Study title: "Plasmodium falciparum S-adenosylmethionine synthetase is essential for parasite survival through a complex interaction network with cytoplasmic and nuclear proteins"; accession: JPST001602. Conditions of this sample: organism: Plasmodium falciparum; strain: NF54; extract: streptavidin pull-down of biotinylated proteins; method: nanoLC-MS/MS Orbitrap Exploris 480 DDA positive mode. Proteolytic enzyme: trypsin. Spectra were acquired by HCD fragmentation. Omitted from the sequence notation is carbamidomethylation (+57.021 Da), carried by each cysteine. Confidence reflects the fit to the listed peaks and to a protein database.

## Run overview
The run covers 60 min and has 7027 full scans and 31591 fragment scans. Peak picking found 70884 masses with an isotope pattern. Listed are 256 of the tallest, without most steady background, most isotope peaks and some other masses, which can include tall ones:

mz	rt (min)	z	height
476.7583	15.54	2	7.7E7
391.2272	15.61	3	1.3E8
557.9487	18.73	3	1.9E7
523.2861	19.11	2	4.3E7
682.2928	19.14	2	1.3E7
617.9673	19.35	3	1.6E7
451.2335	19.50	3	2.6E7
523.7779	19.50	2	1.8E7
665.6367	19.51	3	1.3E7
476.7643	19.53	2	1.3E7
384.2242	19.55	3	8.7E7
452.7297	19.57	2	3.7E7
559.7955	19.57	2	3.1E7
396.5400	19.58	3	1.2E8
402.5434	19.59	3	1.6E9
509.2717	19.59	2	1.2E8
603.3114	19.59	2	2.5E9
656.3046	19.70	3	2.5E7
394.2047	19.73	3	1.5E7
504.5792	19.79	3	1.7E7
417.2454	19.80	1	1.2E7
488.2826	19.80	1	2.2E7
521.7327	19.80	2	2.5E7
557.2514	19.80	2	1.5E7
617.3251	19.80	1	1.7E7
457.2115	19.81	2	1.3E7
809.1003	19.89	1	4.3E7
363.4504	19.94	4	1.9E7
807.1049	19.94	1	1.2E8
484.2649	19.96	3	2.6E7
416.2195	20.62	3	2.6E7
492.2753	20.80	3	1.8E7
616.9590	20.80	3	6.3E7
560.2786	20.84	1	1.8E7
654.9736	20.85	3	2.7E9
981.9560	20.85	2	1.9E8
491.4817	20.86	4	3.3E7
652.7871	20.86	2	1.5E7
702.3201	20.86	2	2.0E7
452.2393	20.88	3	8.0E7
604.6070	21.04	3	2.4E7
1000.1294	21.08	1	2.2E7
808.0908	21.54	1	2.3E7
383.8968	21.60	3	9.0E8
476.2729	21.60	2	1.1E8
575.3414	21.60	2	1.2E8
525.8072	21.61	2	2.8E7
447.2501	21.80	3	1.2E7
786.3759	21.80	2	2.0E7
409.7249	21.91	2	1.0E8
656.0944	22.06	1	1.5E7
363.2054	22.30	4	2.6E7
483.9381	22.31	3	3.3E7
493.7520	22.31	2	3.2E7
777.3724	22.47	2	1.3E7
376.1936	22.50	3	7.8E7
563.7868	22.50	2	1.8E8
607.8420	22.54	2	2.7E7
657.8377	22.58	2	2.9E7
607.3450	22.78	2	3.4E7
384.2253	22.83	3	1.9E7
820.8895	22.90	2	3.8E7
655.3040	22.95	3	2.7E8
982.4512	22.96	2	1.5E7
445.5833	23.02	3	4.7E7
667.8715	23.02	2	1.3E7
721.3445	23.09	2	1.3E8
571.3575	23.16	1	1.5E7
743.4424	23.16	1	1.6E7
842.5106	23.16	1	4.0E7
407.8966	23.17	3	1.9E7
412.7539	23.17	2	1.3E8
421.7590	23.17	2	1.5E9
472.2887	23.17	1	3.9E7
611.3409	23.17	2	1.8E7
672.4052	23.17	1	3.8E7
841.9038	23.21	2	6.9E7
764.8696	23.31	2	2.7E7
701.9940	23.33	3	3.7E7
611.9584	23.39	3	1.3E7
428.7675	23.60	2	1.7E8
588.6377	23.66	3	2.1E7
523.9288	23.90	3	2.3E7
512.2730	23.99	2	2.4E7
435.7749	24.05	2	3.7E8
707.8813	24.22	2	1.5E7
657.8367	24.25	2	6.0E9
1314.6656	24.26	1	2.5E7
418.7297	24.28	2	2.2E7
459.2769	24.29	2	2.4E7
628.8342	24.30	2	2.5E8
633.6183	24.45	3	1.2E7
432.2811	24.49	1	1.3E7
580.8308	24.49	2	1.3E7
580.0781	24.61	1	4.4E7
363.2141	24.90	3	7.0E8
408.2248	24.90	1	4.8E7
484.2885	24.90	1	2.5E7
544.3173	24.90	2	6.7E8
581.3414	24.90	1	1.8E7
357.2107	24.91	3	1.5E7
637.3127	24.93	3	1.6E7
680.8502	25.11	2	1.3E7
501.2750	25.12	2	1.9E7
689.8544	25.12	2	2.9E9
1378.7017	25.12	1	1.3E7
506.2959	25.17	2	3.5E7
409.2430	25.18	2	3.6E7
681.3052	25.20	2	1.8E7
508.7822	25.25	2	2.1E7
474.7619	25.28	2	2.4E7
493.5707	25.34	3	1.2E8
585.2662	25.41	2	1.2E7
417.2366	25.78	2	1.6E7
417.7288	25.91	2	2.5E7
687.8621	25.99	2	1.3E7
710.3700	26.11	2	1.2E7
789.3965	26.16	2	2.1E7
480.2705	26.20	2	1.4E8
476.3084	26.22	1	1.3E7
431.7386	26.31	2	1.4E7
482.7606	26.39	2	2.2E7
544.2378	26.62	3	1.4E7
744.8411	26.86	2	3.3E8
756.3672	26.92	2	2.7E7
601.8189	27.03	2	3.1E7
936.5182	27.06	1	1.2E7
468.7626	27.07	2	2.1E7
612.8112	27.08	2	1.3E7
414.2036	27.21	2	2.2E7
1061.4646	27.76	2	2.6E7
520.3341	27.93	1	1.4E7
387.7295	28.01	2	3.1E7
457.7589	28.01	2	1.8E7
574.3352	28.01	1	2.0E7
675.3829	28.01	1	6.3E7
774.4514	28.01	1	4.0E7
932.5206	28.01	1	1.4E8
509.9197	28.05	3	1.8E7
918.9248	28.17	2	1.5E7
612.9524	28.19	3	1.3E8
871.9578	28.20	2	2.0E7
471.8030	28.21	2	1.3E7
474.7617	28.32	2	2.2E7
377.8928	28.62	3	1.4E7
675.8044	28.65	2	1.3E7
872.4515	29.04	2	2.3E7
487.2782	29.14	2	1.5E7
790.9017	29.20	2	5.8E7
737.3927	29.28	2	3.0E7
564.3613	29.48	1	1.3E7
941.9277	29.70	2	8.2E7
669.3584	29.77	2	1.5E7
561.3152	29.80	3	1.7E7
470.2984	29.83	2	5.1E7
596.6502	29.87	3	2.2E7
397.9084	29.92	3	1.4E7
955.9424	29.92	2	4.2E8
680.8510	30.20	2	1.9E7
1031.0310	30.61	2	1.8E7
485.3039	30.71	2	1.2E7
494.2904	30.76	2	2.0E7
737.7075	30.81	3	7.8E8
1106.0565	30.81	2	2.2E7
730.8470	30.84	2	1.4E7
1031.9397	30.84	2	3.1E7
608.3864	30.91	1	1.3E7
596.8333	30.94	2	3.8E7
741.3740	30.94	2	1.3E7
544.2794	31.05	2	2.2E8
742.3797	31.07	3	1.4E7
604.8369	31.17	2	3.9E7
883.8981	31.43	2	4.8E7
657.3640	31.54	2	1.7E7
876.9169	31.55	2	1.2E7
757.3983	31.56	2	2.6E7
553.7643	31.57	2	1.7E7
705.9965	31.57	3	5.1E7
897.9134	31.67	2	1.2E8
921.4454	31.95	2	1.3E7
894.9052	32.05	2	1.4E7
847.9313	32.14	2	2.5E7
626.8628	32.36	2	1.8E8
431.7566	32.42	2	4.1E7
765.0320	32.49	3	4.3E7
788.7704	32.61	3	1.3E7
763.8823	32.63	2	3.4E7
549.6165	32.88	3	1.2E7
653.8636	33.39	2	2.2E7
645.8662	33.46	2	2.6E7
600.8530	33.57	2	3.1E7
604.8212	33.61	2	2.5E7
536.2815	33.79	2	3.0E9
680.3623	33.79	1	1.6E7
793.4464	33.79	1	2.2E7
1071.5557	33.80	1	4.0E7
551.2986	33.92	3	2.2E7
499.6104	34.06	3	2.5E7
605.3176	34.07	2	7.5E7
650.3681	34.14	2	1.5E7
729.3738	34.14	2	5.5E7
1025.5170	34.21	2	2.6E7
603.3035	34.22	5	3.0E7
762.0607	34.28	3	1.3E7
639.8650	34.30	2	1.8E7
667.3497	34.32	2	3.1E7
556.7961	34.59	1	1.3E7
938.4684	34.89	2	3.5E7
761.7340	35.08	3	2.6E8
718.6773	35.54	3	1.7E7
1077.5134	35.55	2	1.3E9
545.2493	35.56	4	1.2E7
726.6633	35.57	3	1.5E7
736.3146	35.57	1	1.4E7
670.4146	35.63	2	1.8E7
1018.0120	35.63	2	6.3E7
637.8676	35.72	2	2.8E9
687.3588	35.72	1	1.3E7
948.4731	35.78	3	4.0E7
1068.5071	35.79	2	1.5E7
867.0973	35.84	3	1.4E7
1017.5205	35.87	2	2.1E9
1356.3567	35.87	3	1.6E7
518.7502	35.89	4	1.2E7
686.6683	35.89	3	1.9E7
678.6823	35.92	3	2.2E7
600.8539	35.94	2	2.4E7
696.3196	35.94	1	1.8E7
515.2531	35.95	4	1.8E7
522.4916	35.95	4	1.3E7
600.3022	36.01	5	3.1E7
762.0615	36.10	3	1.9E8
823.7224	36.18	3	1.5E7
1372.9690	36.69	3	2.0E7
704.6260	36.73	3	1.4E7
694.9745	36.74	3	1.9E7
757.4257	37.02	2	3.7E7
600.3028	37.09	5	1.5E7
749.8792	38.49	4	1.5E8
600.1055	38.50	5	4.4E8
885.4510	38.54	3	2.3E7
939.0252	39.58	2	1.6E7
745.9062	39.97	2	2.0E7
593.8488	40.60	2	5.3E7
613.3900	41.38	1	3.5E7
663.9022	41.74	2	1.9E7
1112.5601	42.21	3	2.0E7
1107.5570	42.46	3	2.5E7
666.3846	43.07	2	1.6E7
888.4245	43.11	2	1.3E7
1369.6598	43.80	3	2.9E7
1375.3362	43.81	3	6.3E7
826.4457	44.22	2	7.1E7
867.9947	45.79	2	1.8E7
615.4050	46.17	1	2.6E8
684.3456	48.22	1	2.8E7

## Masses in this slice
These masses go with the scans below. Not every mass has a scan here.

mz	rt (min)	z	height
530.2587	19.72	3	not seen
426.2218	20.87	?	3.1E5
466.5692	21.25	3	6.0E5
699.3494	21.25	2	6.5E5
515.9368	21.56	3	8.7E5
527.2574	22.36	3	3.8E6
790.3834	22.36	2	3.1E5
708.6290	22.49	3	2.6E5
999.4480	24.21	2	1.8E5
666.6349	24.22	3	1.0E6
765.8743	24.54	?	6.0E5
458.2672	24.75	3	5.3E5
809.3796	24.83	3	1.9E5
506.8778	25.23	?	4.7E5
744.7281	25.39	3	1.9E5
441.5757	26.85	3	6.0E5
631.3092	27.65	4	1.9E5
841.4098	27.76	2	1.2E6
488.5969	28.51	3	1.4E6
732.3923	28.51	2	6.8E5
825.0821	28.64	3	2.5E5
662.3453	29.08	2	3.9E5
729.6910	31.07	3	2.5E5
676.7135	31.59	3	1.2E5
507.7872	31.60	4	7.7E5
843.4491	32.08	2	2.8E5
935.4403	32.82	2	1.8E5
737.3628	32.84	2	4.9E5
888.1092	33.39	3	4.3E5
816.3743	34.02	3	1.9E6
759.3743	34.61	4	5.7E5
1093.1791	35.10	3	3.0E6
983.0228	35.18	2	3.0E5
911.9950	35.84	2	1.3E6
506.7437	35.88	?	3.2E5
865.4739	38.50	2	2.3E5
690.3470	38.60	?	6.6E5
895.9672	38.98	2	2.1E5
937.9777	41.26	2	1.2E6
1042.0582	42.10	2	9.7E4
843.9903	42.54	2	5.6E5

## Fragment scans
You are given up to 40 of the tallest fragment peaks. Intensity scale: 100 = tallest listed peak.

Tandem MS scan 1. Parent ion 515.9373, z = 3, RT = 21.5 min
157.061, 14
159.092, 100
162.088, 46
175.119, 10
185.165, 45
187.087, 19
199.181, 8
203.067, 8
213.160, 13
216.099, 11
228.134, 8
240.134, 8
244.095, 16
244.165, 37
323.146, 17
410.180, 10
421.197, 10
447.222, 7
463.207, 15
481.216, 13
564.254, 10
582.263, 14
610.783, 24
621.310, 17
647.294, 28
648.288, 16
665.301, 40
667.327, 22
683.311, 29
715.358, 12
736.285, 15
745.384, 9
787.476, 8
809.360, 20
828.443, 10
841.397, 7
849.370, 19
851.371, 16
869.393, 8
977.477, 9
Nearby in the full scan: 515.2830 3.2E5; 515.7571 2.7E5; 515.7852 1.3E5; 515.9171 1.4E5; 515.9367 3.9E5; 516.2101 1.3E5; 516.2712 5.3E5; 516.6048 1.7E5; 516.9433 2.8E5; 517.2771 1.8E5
Identified fragments:
ion	m/z
y4	447.222
y6	736.285
y7	849.370
y8	977.477
y10++	610.783
y11++	667.327
b2	213.160
y12-NH3++	715.358
a2	185.165
First choice: VLINEKLCENADK (99%)

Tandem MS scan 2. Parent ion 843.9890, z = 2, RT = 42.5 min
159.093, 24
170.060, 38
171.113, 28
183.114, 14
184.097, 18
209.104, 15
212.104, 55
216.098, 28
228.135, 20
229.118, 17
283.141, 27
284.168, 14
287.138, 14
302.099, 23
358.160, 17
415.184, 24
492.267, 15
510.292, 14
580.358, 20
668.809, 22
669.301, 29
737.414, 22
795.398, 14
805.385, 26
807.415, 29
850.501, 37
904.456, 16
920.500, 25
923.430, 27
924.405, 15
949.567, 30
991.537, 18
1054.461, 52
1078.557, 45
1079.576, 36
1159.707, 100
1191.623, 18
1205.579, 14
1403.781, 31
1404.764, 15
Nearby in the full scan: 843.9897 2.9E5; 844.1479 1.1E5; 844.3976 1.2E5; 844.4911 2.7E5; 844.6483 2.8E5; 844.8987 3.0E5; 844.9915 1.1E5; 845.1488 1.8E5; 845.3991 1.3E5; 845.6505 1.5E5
Identified fragments:
ion	m/z
y4	510.292
y6	737.414
y7	850.501
y8	949.567
y10	1159.707
y10++	580.358
y12	1403.781
b2	171.113
internal-IDE	358.160
First choice: GIIDEPIVLNIYSIK (99%)

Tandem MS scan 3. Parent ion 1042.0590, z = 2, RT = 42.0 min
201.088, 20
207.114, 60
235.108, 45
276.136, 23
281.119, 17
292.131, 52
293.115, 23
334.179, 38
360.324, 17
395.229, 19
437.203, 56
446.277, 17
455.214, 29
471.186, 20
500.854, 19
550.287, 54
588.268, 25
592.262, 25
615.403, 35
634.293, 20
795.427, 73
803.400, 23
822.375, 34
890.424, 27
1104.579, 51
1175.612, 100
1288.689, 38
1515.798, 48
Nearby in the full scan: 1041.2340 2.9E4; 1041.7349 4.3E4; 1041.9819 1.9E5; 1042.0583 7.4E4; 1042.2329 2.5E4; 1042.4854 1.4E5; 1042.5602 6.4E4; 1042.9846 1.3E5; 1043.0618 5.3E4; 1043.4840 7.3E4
Identified fragments:
ion	m/z
y4	446.277
y10	1104.579
y11	1175.612
y12	1288.689
y14	1515.798
b4	455.214
b7	795.427
b2-H2O	207.114
b4-H2O	437.203
b5-H2O	550.287
First choice: (pyro)-QIETINLIASENLTNTAVR (90%)

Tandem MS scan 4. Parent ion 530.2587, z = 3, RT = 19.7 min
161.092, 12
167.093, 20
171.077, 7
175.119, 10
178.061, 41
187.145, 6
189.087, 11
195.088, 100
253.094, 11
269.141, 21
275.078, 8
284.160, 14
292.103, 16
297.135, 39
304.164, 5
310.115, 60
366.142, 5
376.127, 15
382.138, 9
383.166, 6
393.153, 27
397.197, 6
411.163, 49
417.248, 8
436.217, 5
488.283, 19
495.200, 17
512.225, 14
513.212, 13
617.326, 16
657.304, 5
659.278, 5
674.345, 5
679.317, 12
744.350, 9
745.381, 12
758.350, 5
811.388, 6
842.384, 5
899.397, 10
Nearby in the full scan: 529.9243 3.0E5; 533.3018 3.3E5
Identified fragments:
ion	m/z
y3++	167.093
y11++	657.304
y6-NH3	659.278
y7-NH3	758.350
First choice: GFAFVEYVEVDDAK (55%) / SEDKFHLDNNLEK (5%) / something else (40%)
More than one sequence is compatible with the scan.

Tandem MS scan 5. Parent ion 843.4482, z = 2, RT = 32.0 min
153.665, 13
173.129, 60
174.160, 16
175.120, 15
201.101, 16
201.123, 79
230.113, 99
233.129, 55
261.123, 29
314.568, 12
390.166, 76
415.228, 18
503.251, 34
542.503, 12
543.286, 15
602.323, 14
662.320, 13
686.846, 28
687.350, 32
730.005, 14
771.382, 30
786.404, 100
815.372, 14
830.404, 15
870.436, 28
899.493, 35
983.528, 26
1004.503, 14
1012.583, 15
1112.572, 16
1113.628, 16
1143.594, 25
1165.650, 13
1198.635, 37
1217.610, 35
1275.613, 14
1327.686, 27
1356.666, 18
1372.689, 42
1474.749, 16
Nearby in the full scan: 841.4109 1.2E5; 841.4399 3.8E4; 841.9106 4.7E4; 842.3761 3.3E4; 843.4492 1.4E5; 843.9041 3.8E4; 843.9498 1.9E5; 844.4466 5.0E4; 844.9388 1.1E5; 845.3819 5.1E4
Identified fragments: nothing assigned
First choice: no peptide assigned

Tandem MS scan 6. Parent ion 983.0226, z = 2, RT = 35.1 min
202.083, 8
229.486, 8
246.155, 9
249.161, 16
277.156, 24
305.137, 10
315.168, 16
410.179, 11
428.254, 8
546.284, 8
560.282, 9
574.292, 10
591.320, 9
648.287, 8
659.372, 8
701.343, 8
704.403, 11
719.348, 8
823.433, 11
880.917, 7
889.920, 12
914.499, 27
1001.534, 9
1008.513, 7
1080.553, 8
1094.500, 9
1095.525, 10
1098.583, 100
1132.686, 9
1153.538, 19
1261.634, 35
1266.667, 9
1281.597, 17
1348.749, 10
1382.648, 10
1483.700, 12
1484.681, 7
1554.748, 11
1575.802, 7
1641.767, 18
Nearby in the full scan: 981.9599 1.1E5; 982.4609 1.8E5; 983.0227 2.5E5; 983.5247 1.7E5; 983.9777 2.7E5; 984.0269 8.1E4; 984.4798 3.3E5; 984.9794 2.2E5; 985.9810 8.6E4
Identified fragments:
ion	m/z
y8	914.499
y9	1001.534
y10	1098.583
y11	1261.634
y14	1575.802
b2	277.156
b5	591.320
b6	704.403
b5-NH3	574.292
a2	249.161
internal-SN	202.083
internal-LSN	315.168
internal-LSNL	428.254
First choice: LYLSNLYPSPSINNIEK (90%)

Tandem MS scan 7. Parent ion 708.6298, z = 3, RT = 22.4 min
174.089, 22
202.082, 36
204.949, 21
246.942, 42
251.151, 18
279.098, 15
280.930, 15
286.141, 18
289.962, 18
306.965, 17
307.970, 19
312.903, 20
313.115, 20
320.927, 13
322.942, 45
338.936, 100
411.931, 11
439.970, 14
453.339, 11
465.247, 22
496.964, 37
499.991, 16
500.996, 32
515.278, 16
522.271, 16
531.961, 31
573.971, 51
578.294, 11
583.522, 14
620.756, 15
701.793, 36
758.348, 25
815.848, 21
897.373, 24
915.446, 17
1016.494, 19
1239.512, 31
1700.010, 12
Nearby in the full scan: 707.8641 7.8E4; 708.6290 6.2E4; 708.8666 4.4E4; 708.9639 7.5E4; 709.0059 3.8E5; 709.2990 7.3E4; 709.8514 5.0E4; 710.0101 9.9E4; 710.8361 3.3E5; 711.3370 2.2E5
Identified fragments:
ion	m/z
y4	465.247
y5	522.271
y11	1239.512
y12++	701.793
y14++	815.848
y15++	897.373
b2	202.082
b3-H2O	313.115
a2	174.089
First choice: NSEYDLYDDDDKEGGNFK (90%)

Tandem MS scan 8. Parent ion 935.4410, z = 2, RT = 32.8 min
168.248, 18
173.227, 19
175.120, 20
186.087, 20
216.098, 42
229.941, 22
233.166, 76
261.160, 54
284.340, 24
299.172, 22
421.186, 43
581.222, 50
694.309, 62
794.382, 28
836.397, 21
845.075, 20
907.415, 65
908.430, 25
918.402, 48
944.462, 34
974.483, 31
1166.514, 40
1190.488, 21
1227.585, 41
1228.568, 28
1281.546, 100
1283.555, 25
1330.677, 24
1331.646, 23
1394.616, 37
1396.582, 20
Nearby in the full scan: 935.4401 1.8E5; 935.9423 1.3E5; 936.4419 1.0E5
Identified fragments:
ion	m/z
y3	421.186
y4	581.222
y5	694.309
y7	907.415
y9	1166.514
y10	1281.546
y11	1394.616
b2	261.160
a2	233.166
internal-SQ	216.098
First choice: FLSQIDCVNVLCCNK (98%)

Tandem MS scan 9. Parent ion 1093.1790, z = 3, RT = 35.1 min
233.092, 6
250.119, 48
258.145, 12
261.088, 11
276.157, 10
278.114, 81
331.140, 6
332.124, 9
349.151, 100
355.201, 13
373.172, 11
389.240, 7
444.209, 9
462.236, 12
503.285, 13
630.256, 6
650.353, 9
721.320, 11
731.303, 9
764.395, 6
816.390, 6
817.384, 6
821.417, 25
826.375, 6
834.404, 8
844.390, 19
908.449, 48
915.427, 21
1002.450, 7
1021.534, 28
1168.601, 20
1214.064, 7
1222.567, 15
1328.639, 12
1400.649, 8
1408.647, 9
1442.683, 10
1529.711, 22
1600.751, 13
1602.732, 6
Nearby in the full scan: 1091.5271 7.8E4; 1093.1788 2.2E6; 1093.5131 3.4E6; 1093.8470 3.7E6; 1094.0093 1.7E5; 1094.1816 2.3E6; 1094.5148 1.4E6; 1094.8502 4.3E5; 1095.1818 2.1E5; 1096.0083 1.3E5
Identified fragments:
ion	m/z
y2	276.157
y3	389.240
y4	503.285
y5	650.353
y6	764.395
y7	821.417
y8	908.449
y9	1021.534
y10	1168.601
y11	1328.639
y12	1442.683
y13	1529.711
y14	1600.751
y21++	1222.567
y25++	1408.647
b2	278.114
b3	349.151
b4	462.236
b7	721.320
b8	834.404
y2-H2O	258.145
y21-NH3++	1214.064
b2-NH3	261.088
b3-H2O	331.140
b3-NH3	332.124
b8-H2O	816.390
a2	250.119
internal-PEK	355.201
internal-IGSD	373.172
internal-PEKCD	630.256
internal-PEKCDT	731.303
First choice: NYAIGSDIPEKCDTLASNCFLSGNFNIEK (50%) / NYALGSDIPEKCDTLASNCFLSGNFNIEK (50%)
I/L variants: identical fragment masses.

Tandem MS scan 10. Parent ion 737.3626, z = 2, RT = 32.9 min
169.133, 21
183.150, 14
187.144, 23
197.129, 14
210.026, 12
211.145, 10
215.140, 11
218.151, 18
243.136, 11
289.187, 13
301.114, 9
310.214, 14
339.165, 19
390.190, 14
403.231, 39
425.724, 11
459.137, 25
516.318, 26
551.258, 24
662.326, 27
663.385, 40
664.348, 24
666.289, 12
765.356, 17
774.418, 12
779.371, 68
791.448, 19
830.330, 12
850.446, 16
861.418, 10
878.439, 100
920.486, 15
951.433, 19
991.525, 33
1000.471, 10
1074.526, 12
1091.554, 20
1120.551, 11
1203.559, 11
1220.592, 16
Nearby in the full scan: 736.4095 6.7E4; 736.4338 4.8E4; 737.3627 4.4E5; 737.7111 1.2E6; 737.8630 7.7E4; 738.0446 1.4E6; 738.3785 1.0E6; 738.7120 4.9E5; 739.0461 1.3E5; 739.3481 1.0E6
Identified fragments:
ion	m/z
y8	951.433
b3	339.165
a2	197.129
First choice: (pyro)-QINALSNFHGDFK (60%) / something else (40%)

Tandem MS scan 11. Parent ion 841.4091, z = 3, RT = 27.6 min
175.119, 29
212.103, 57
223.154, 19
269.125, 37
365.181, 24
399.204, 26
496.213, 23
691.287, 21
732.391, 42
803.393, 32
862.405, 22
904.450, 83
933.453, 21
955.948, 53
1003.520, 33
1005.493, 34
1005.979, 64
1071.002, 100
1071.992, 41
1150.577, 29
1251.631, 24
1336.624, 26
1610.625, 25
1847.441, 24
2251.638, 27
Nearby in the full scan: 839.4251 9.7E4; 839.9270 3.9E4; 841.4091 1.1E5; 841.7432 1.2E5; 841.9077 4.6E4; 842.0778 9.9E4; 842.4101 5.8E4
Identified fragments:
ion	m/z
y1	175.119
y6	732.391
y8	904.450
y9	1003.520
y10	1150.577
y17++	955.948
y18++	1005.493
y19++	1071.002
y22+++	803.393
b2	212.103
b3	269.125
b4-NH3	365.181
internal-PGIM	399.204
First choice: NPGIMVGMEEKDAFVGDEAQTKR (99%)

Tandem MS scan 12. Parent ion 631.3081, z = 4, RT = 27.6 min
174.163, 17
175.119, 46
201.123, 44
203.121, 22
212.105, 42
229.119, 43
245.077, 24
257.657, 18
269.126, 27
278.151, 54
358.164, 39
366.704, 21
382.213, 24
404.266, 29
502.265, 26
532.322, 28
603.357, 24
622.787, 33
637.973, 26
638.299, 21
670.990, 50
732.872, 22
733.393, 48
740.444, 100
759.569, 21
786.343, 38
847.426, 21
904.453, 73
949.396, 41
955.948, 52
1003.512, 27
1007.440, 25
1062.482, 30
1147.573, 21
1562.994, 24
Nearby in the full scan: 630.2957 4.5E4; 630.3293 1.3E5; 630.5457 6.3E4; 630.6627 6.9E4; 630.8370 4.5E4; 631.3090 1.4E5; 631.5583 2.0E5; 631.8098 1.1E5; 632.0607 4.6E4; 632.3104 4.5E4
The same neutral mass as scan 11, at another charge and at about the same time. Recurring here: scan 11's b2, b3, y1, y8, y9 and y17++.
Identified fragments:
ion	m/z
y1	175.119
y3	404.266
y4	532.322
y5	603.357
y6++	366.704
y7	847.426
y8	904.453
y9	1003.512
y9++	502.265
y13++	732.872
y17++	955.948
b2	212.105
b3	269.126
b4	382.213
y4-H2O++	257.657
y19-NH3++	1062.482
internal-DE	245.077
First choice: NPGIMVGMEEKDAFVGDEAQTKR (99%)

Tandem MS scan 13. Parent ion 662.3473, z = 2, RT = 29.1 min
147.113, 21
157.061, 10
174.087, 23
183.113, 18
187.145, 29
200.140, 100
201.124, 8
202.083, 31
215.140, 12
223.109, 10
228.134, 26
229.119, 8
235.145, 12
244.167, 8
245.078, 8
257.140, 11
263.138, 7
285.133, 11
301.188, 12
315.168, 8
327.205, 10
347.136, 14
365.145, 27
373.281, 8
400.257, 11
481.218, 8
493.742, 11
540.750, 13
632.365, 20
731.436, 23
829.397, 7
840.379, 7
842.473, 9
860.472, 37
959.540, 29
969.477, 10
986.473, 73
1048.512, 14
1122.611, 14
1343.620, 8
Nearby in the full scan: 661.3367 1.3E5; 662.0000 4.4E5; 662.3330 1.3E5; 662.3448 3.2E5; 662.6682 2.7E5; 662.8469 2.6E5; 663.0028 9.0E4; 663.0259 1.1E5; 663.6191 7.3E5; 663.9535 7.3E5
Identified fragments:
ion	m/z
y1	147.113
y3	373.281
y6	632.365
y7	731.436
y8	860.472
y9	959.540
y10	1122.611
b2	202.083
b3	365.145
y8-H2O	842.473
b3-H2O	347.136
a2	174.087
First choice: NSYVEVSGDILK (99%)

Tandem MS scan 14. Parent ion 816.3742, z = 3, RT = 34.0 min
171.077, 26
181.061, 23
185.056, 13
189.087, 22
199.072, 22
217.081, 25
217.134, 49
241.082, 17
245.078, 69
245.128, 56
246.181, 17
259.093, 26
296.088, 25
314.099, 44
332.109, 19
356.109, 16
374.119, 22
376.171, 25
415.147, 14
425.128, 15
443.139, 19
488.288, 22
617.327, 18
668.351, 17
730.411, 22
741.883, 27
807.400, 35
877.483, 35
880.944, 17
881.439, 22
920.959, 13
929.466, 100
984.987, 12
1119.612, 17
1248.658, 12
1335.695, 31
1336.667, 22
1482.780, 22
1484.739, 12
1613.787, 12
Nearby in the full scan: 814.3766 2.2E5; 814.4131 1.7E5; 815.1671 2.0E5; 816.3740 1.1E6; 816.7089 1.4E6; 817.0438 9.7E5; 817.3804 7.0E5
Identified fragments:
ion	m/z
y2	246.181
y4	488.288
y5	617.327
y6	730.411
y7	877.483
y9	1119.612
y10	1248.658
y11	1335.695
y11++	668.351
y12++	741.883
y13	1613.787
y13++	807.400
y14++	880.944
y15++	929.466
b2	217.081
b3	332.109
y15-NH3++	920.959
y16-H2O++	984.987
b2-H2O	199.072
b3-H2O	314.099
b4-H2O	443.139
a2	189.087
internal-PF-CO	217.134
internal-EE-H2O	241.082
internal-DE	245.078
internal-PF	245.128
internal-EE	259.093
internal-DEE-H2O	356.109
internal-DEE	374.119
internal-PFM	376.171
y14++ iso1	881.439
First choice: ESDEEPFMFSENKFLENQVK (99%)

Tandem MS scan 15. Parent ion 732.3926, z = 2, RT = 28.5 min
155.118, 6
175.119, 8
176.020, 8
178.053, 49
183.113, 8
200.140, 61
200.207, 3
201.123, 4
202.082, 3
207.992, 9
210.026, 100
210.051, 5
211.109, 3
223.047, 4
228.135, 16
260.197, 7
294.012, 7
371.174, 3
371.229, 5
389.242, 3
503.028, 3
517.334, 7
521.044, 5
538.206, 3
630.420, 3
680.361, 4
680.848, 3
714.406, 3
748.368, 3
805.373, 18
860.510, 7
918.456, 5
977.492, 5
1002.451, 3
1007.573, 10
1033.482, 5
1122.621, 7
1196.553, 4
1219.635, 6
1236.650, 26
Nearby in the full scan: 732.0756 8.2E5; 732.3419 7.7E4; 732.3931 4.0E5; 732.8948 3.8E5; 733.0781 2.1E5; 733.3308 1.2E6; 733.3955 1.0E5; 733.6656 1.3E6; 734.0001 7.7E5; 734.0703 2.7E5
Identified fragments:
ion	m/z
y2	260.197
y3	389.242
y4	517.334
y5	630.420
y7	860.510
y8	1007.573
y10	1236.650
b2	228.135
y3-H2O	371.229
b2-NH3	211.109
a2	200.140
First choice: NINDFETLKELK (99%)

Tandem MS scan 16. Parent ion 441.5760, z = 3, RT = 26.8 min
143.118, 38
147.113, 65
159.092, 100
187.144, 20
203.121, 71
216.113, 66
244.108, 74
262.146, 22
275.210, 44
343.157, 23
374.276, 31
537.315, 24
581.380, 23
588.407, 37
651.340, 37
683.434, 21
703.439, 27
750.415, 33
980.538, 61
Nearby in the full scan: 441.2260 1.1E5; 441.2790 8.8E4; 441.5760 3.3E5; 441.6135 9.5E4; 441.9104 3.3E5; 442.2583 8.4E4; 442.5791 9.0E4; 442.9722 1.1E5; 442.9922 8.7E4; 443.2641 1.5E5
Identified fragments:
ion	m/z
y1	147.113
y2	275.210
y3	374.276
y5	588.407
y6	703.439
y8	980.538
internal-GW-CO	216.113
internal-GW	244.108
imm(W)	159.092
First choice: VGWNYDTLVKK (99%)

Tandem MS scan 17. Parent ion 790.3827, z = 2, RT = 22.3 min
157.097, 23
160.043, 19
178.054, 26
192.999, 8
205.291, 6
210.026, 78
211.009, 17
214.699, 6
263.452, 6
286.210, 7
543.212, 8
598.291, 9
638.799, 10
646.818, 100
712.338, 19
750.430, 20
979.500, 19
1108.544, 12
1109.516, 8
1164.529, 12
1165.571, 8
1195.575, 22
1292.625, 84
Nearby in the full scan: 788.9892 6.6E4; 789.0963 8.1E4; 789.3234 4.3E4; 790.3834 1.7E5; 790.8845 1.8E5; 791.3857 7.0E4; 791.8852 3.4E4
Identified fragments:
ion	m/z
y6	750.430
y8	979.500
y9	1108.544
y10	1195.575
y10++	598.291
y11	1292.625
y11++	646.818
y12++	712.338
b2	157.097
First choice: GVMPSENDFSNVRK (90%)

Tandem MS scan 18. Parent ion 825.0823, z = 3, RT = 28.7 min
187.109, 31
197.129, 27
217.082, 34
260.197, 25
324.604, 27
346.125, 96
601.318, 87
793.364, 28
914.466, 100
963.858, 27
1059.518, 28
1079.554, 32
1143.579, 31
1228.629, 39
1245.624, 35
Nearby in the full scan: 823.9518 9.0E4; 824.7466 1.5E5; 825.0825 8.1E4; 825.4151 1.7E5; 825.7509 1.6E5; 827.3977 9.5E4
Identified fragments:
ion	m/z
y5	601.318
y9	1059.518
y11	1245.624
y16++	914.466
y20++	1143.579
b2	187.109
internal-PV	197.129
internal-SE	217.082
internal-SEE	346.125
First choice: SVSEEIPVEEKSVSEEIPVEEK via the M+1 peak (60%) / something else (40%)

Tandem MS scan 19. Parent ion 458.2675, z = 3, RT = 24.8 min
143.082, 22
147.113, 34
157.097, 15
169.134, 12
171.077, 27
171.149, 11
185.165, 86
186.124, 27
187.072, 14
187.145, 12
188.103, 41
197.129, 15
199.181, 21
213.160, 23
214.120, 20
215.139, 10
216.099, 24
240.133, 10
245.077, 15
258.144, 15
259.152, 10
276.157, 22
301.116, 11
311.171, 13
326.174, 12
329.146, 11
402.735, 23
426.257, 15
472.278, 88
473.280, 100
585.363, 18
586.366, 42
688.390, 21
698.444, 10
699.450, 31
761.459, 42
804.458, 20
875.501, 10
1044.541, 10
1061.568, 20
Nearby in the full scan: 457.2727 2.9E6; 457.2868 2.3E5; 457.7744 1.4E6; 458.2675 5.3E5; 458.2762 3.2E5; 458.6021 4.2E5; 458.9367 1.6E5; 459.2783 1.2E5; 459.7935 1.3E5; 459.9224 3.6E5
Identified fragments:
ion	m/z
y1	147.113
y6	761.459
y7	875.501
y9	1061.568
b2	213.160
y9-NH3	1044.541
a2	185.165
internal-GEN	301.116
First choice: LVVGENPEFIKK (90%)

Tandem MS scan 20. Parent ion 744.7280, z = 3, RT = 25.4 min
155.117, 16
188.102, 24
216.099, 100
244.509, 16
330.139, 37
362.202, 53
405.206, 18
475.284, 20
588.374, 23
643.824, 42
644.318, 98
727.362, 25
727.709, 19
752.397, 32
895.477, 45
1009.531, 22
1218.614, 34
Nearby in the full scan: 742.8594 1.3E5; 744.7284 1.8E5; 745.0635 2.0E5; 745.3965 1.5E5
Identified fragments:
ion	m/z
y3	362.202
y4	475.284
y5	588.374
y11	1218.614
y17++	895.477
b2	216.099
b3	330.139
a2	188.102
First choice: NTNITSVGVKGENCAVIISQK (90%)

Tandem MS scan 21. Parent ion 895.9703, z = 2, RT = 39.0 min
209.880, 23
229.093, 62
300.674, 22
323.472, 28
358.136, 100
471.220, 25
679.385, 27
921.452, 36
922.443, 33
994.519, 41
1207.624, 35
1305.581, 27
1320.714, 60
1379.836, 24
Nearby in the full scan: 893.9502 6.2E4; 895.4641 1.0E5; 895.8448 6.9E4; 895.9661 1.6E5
Identified fragments:
ion	m/z
y9	994.519
y11	1207.624
y12	1320.714
b2	229.093
b3	358.136
b4	471.220
First choice: NNEIINVDLSSFIGQK (90%)

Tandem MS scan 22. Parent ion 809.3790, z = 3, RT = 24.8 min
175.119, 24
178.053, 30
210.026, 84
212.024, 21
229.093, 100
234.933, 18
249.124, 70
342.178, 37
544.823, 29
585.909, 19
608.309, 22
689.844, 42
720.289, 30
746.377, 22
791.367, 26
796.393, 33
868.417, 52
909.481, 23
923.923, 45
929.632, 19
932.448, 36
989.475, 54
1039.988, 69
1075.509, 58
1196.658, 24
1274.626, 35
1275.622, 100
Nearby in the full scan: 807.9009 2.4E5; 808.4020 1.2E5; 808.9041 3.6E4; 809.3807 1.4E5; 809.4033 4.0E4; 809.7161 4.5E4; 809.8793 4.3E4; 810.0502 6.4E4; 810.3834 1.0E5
Identified fragments:
ion	m/z
y1	175.119
y10++	608.309
y11++	689.844
y12++	746.377
y14++	868.417
y15++	932.448
y16++	989.475
y17++	1039.988
y18++	1075.509
y15-NH3++	923.923
a2	249.124
First choice: EFATNQDELYEADRQEALQR (90%)

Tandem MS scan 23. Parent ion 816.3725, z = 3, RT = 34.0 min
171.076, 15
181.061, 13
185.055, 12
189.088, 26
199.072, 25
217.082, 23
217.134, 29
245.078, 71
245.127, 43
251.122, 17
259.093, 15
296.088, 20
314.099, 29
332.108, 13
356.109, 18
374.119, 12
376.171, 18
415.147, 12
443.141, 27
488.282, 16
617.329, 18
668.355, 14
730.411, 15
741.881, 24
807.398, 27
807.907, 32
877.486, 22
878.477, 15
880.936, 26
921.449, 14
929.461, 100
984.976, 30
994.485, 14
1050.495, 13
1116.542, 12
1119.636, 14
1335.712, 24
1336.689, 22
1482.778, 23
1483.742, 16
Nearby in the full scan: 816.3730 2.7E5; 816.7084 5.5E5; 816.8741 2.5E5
Same precursor as scan 14 and at about the same time. The peaks in common include that scan's y7, y9, y11, y11++, y12++, y13++, y14++ and y15++.
Identified fragments:
ion	m/z
y4	488.282
y5	617.329
y6	730.411
y7	877.486
y9	1119.636
y11	1335.712
y11++	668.355
y12	1482.778
y12++	741.881
y13++	807.398
y14++	880.936
y15++	929.461
b2	217.082
b3	332.108
y16-H2O++	984.976
b2-H2O	199.072
b3-H2O	314.099
b4-H2O	443.141
a2	189.088
internal-PF-CO	217.134
internal-DE	245.078
internal-PF	245.127
internal-EE	259.093
internal-DEE-H2O	356.109
internal-DEE	374.119
internal-PFM	376.171
y13++ iso1	807.907
First choice: ESDEEPFMFSENKFLENQVK (99%)

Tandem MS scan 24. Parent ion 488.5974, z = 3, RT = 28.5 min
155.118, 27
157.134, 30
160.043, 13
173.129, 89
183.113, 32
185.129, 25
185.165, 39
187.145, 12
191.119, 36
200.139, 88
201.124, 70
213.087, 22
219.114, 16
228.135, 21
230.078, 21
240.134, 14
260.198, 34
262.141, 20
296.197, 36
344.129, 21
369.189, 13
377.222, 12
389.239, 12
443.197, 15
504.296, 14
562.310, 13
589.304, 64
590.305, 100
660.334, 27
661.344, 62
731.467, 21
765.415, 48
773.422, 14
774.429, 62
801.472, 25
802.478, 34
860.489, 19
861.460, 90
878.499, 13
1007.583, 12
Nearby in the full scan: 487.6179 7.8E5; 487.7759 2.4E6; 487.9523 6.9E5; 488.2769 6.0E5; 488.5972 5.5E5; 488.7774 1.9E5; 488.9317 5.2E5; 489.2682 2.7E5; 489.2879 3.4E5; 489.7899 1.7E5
The same neutral mass as scan 15, in a different charge state and at about the same time. Recurring here: that scan's b2, y2, y3 and y8.
Identified fragments:
ion	m/z
y2	260.198
y3	389.239
y6	731.467
y8	1007.583
y8++	504.296
b2	228.135
a2	200.139
First choice: NINDFETLKELK (90%)

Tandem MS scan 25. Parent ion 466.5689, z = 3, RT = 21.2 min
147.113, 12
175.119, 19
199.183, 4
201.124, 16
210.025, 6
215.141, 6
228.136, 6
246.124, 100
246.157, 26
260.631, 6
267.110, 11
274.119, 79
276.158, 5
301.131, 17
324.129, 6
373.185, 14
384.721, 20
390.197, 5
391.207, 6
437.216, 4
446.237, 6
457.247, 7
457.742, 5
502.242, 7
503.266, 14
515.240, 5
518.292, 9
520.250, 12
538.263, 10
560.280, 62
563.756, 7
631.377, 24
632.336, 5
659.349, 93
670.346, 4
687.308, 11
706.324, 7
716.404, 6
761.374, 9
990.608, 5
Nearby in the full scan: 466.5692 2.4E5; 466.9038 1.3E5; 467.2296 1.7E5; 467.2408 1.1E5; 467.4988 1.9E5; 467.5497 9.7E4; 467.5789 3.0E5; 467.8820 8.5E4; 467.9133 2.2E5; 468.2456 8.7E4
Identified fragments:
ion	m/z
y1	147.113
y2	276.158
y3	390.197
y5	632.336
y6	761.374
b2	267.110
b3	324.129
b4	437.216
b5	538.263
b5-H2O	520.250
b5-H2O++	260.631
First choice: EHGITVEELNEK (90%)

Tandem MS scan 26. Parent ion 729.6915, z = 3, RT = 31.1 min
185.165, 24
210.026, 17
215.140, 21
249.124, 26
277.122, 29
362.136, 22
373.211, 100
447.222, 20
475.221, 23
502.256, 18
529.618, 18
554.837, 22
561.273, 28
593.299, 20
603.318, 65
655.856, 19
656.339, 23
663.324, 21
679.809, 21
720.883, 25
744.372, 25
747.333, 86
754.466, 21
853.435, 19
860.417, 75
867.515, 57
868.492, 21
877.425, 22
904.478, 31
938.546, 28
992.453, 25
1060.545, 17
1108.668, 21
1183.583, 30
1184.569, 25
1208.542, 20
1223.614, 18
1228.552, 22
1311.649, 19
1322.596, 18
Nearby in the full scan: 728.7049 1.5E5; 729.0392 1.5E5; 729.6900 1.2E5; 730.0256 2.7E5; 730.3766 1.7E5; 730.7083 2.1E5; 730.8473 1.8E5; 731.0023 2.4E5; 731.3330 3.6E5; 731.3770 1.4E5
Identified fragments:
ion	m/z
y3	373.211
y5	561.273
y7	747.333
y8	860.417
y16++	904.478
b10	1228.552
b3-H2O	362.136
b4-H2O	475.221
First choice: ESYILESKDYVLGEGMPEK (90%)

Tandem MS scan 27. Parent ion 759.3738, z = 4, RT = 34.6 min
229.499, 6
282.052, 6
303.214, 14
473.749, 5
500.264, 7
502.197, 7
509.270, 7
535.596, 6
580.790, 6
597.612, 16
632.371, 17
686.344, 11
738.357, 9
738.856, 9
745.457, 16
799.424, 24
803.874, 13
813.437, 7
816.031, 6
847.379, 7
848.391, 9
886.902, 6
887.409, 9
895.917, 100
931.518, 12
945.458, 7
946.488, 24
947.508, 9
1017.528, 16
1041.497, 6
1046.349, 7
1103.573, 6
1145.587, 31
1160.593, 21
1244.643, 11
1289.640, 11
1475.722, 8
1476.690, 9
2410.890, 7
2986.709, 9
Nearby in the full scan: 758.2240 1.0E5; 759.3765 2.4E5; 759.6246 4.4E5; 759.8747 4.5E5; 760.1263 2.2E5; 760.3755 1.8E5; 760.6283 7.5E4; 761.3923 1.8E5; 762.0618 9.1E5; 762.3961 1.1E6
Identified fragments:
ion	m/z
y2	303.214
y5	632.371
y6	745.457
y8	931.518
y10	1103.573
y11	1160.593
y11++	580.790
y12	1289.640
y14	1475.722
y14++	738.357
y15++	803.874
y16++	847.379
y17++	895.917
y17+++	597.612
y18++	945.458
b4	500.264
b6	686.344
b7	799.424
b8	946.488
b8++	473.749
b9	1017.528
b9++	509.270
b10	1145.587
b11	1244.643
y17-H2O++	886.902
y17-NH3++	887.409
internal-PSMGE	502.197
y14++ iso1	738.856
First choice: KEELGELFAQVPSMGEEGGDADLSIEKR (99%)

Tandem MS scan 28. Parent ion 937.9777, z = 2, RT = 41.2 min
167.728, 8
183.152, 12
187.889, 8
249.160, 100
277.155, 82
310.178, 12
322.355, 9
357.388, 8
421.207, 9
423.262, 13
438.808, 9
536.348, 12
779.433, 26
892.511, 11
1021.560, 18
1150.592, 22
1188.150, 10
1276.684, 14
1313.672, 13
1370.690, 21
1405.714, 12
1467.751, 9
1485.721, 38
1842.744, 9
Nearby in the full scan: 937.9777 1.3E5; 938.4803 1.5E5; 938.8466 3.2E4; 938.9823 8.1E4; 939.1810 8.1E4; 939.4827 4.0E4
Identified fragments:
ion	m/z
y2	310.178
y3	423.262
y4	536.348
y6	779.433
y7	892.511
y8	1021.560
y9	1150.592
y10	1313.672
y11	1370.690
y12	1485.721
b2	277.155
a2	249.160
First choice: YLIDGYEEINELLYK (99%)

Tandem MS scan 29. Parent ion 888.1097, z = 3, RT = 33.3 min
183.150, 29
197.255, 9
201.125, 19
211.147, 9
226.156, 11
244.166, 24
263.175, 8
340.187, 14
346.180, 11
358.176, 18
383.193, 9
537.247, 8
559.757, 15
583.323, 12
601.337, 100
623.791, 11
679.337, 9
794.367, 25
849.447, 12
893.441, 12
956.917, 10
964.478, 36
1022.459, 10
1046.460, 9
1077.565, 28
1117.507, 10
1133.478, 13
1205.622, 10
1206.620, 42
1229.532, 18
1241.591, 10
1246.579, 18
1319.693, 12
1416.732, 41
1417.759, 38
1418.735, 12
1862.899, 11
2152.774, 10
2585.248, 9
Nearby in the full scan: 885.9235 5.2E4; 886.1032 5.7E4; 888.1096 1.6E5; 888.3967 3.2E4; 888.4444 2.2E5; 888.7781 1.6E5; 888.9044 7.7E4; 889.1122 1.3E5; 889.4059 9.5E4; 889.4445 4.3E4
Identified fragments:
ion	m/z
y2	244.166
y5	601.337
y7	849.447
y8	964.478
y9	1077.565
y10	1206.620
y11	1319.693
y12	1416.732
b2	201.125
b10++	559.757
b11	1246.579
b11++	623.791
y2-H2O	226.156
b3-H2O	346.180
b11-NH3	1229.532
internal-PIE	340.187
internal-NKD	358.176
First choice: ISYNKDGPENQPIEIDFTPPYPK (90%)

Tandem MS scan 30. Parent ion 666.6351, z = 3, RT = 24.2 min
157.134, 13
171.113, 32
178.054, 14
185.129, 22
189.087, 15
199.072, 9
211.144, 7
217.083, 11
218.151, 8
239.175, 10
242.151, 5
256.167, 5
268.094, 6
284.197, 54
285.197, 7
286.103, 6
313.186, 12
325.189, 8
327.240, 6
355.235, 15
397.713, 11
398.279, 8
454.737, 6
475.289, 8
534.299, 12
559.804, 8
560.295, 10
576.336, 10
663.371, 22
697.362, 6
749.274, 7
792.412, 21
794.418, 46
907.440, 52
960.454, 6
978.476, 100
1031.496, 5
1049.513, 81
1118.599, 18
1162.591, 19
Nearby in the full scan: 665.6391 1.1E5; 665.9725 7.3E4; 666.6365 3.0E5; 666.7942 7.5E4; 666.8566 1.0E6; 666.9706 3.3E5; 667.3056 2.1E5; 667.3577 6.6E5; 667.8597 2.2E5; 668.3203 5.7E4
Identified fragments:
ion	m/z
y5	534.299
y6	697.362
y7	794.418
y7++	397.713
y8++	454.737
y10	1118.599
y10++	559.804
b2	217.083
b2-H2O	199.072
b3-H2O	286.103
a2	189.087
internal-PLN	325.189
First choice: DTSTNDMDPLNPYGSSKR (90%)
Looks chimeric with: GILAADESTGSIAK (2+, m/z 666.86): b2 171.113, y2 218.151, b3 284.197, b4 355.235, y5 475.289, y6 576.336, y7 663.371, y8 792.412, y9 907.440, y10 978.476, y11 1049.513

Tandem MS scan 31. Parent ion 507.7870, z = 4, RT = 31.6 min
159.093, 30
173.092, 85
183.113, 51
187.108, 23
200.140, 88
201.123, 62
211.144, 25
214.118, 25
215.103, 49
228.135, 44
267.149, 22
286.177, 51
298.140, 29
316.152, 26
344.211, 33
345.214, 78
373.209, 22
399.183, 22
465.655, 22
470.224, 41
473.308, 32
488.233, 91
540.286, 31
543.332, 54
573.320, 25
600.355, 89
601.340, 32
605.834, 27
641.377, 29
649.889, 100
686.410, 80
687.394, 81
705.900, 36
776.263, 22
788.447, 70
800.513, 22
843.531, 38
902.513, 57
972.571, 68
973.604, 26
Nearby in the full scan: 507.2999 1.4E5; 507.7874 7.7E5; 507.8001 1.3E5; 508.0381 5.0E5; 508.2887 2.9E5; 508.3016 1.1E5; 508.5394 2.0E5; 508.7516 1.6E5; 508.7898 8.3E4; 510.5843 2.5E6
Identified fragments:
ion	m/z
y3	345.214
y4	473.308
y7	843.531
y8	972.571
y9++	543.332
y10++	600.355
y11++	649.889
b2	173.092
b3	286.177
b4	373.209
b5	488.233
y11-NH3++	641.377
y12-NH3++	705.900
b5-H2O	470.224
internal-LS-H2O	183.113
internal-NL-CO	200.140
internal-LS	201.123
internal-VN	214.118
internal-NL	228.135
internal-LSD-H2O	298.140
internal-LSD	316.152
First choice: TALSDIEVNLEEIKKPTK (99%)

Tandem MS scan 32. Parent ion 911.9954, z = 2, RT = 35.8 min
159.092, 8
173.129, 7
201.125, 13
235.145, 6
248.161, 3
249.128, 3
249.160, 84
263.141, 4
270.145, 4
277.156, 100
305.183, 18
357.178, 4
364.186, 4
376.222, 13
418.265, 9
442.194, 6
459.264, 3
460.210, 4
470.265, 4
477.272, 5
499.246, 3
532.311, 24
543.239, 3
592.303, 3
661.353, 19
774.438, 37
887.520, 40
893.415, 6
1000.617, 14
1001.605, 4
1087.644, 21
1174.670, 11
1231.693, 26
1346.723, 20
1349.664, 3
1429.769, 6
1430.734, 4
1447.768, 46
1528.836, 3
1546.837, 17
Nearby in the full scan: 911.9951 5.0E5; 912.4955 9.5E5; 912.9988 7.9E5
Identified fragments:
ion	m/z
y2	248.161
y3	305.183
y4	418.265
y5	532.311
y6	661.353
y7	774.438
y8	887.520
y10	1087.644
y11	1174.670
y12	1231.693
y13	1346.723
y14	1447.768
y15	1546.837
b2	277.156
b3	376.222
b4	477.272
b5	592.303
y14-H2O	1429.769
y14-NH3	1430.734
y15-H2O	1528.836
b4-H2O	459.264
a2	249.160
internal-VT-CO	173.129
internal-VT	201.125
internal-YV-CO	235.145
internal-YV	263.141
internal-LEN	357.178
internal-YVT	364.186
internal-ILEN	470.265
First choice: LYVTDGSSIILENIGTK (99%)

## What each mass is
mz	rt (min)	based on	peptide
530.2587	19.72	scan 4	GFAFVEYVEVDDAK (uncertain)
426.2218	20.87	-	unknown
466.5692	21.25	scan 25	EHGITVEELNEK
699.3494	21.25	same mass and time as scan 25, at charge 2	EHGITVEELNEK
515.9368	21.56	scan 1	VLINEKLCENADK
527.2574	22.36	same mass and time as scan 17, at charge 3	GVMPSENDFSNVRK
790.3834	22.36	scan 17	GVMPSENDFSNVRK
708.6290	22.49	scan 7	NSEYDLYDDDDKEGGNFK
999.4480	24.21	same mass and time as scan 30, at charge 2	DTSTNDMDPLNPYGSSKR
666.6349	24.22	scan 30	DTSTNDMDPLNPYGSSKR
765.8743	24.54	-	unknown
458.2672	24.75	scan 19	LVVGENPEFIKK
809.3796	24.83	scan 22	EFATNQDELYEADRQEALQR
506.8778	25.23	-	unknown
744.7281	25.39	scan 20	NTNITSVGVKGENCAVIISQK
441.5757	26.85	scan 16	VGWNYDTLVKK
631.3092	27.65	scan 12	NPGIMVGMEEKDAFVGDEAQTKR
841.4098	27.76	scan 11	NPGIMVGMEEKDAFVGDEAQTKR
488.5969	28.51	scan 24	NINDFETLKELK
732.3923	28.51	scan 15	NINDFETLKELK
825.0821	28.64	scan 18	SVSEEIPVEEKSVSEEIPVEEK via the M+1 peak (uncertain)
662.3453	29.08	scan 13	NSYVEVSGDILK
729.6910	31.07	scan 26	ESYILESKDYVLGEGMPEK
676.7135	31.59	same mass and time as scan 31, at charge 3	TALSDIEVNLEEIKKPTK
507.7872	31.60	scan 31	TALSDIEVNLEEIKKPTK
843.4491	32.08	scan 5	unknown
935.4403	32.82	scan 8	FLSQIDCVNVLCCNK
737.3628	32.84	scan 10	(pyro)-QINALSNFHGDFK (uncertain)
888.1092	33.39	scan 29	ISYNKDGPENQPIEIDFTPPYPK
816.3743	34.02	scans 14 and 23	ESDEEPFMFSENKFLENQVK
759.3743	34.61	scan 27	KEELGELFAQVPSMGEEGGDADLSIEKR
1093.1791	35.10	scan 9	NYAIGSDIPEKCDTLASNCFLSGNFNIEK (I or L uncertain)
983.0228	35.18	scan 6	LYLSNLYPSPSINNIEK
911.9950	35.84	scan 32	LYVTDGSSIILENIGTK
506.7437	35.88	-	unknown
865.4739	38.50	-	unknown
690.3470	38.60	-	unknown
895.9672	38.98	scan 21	NNEIINVDLSSFIGQK
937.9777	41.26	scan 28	YLIDGYEEINELLYK
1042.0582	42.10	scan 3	(pyro)-QIETINLIASENLTNTAVR
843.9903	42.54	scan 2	GIIDEPIVLNIYSIK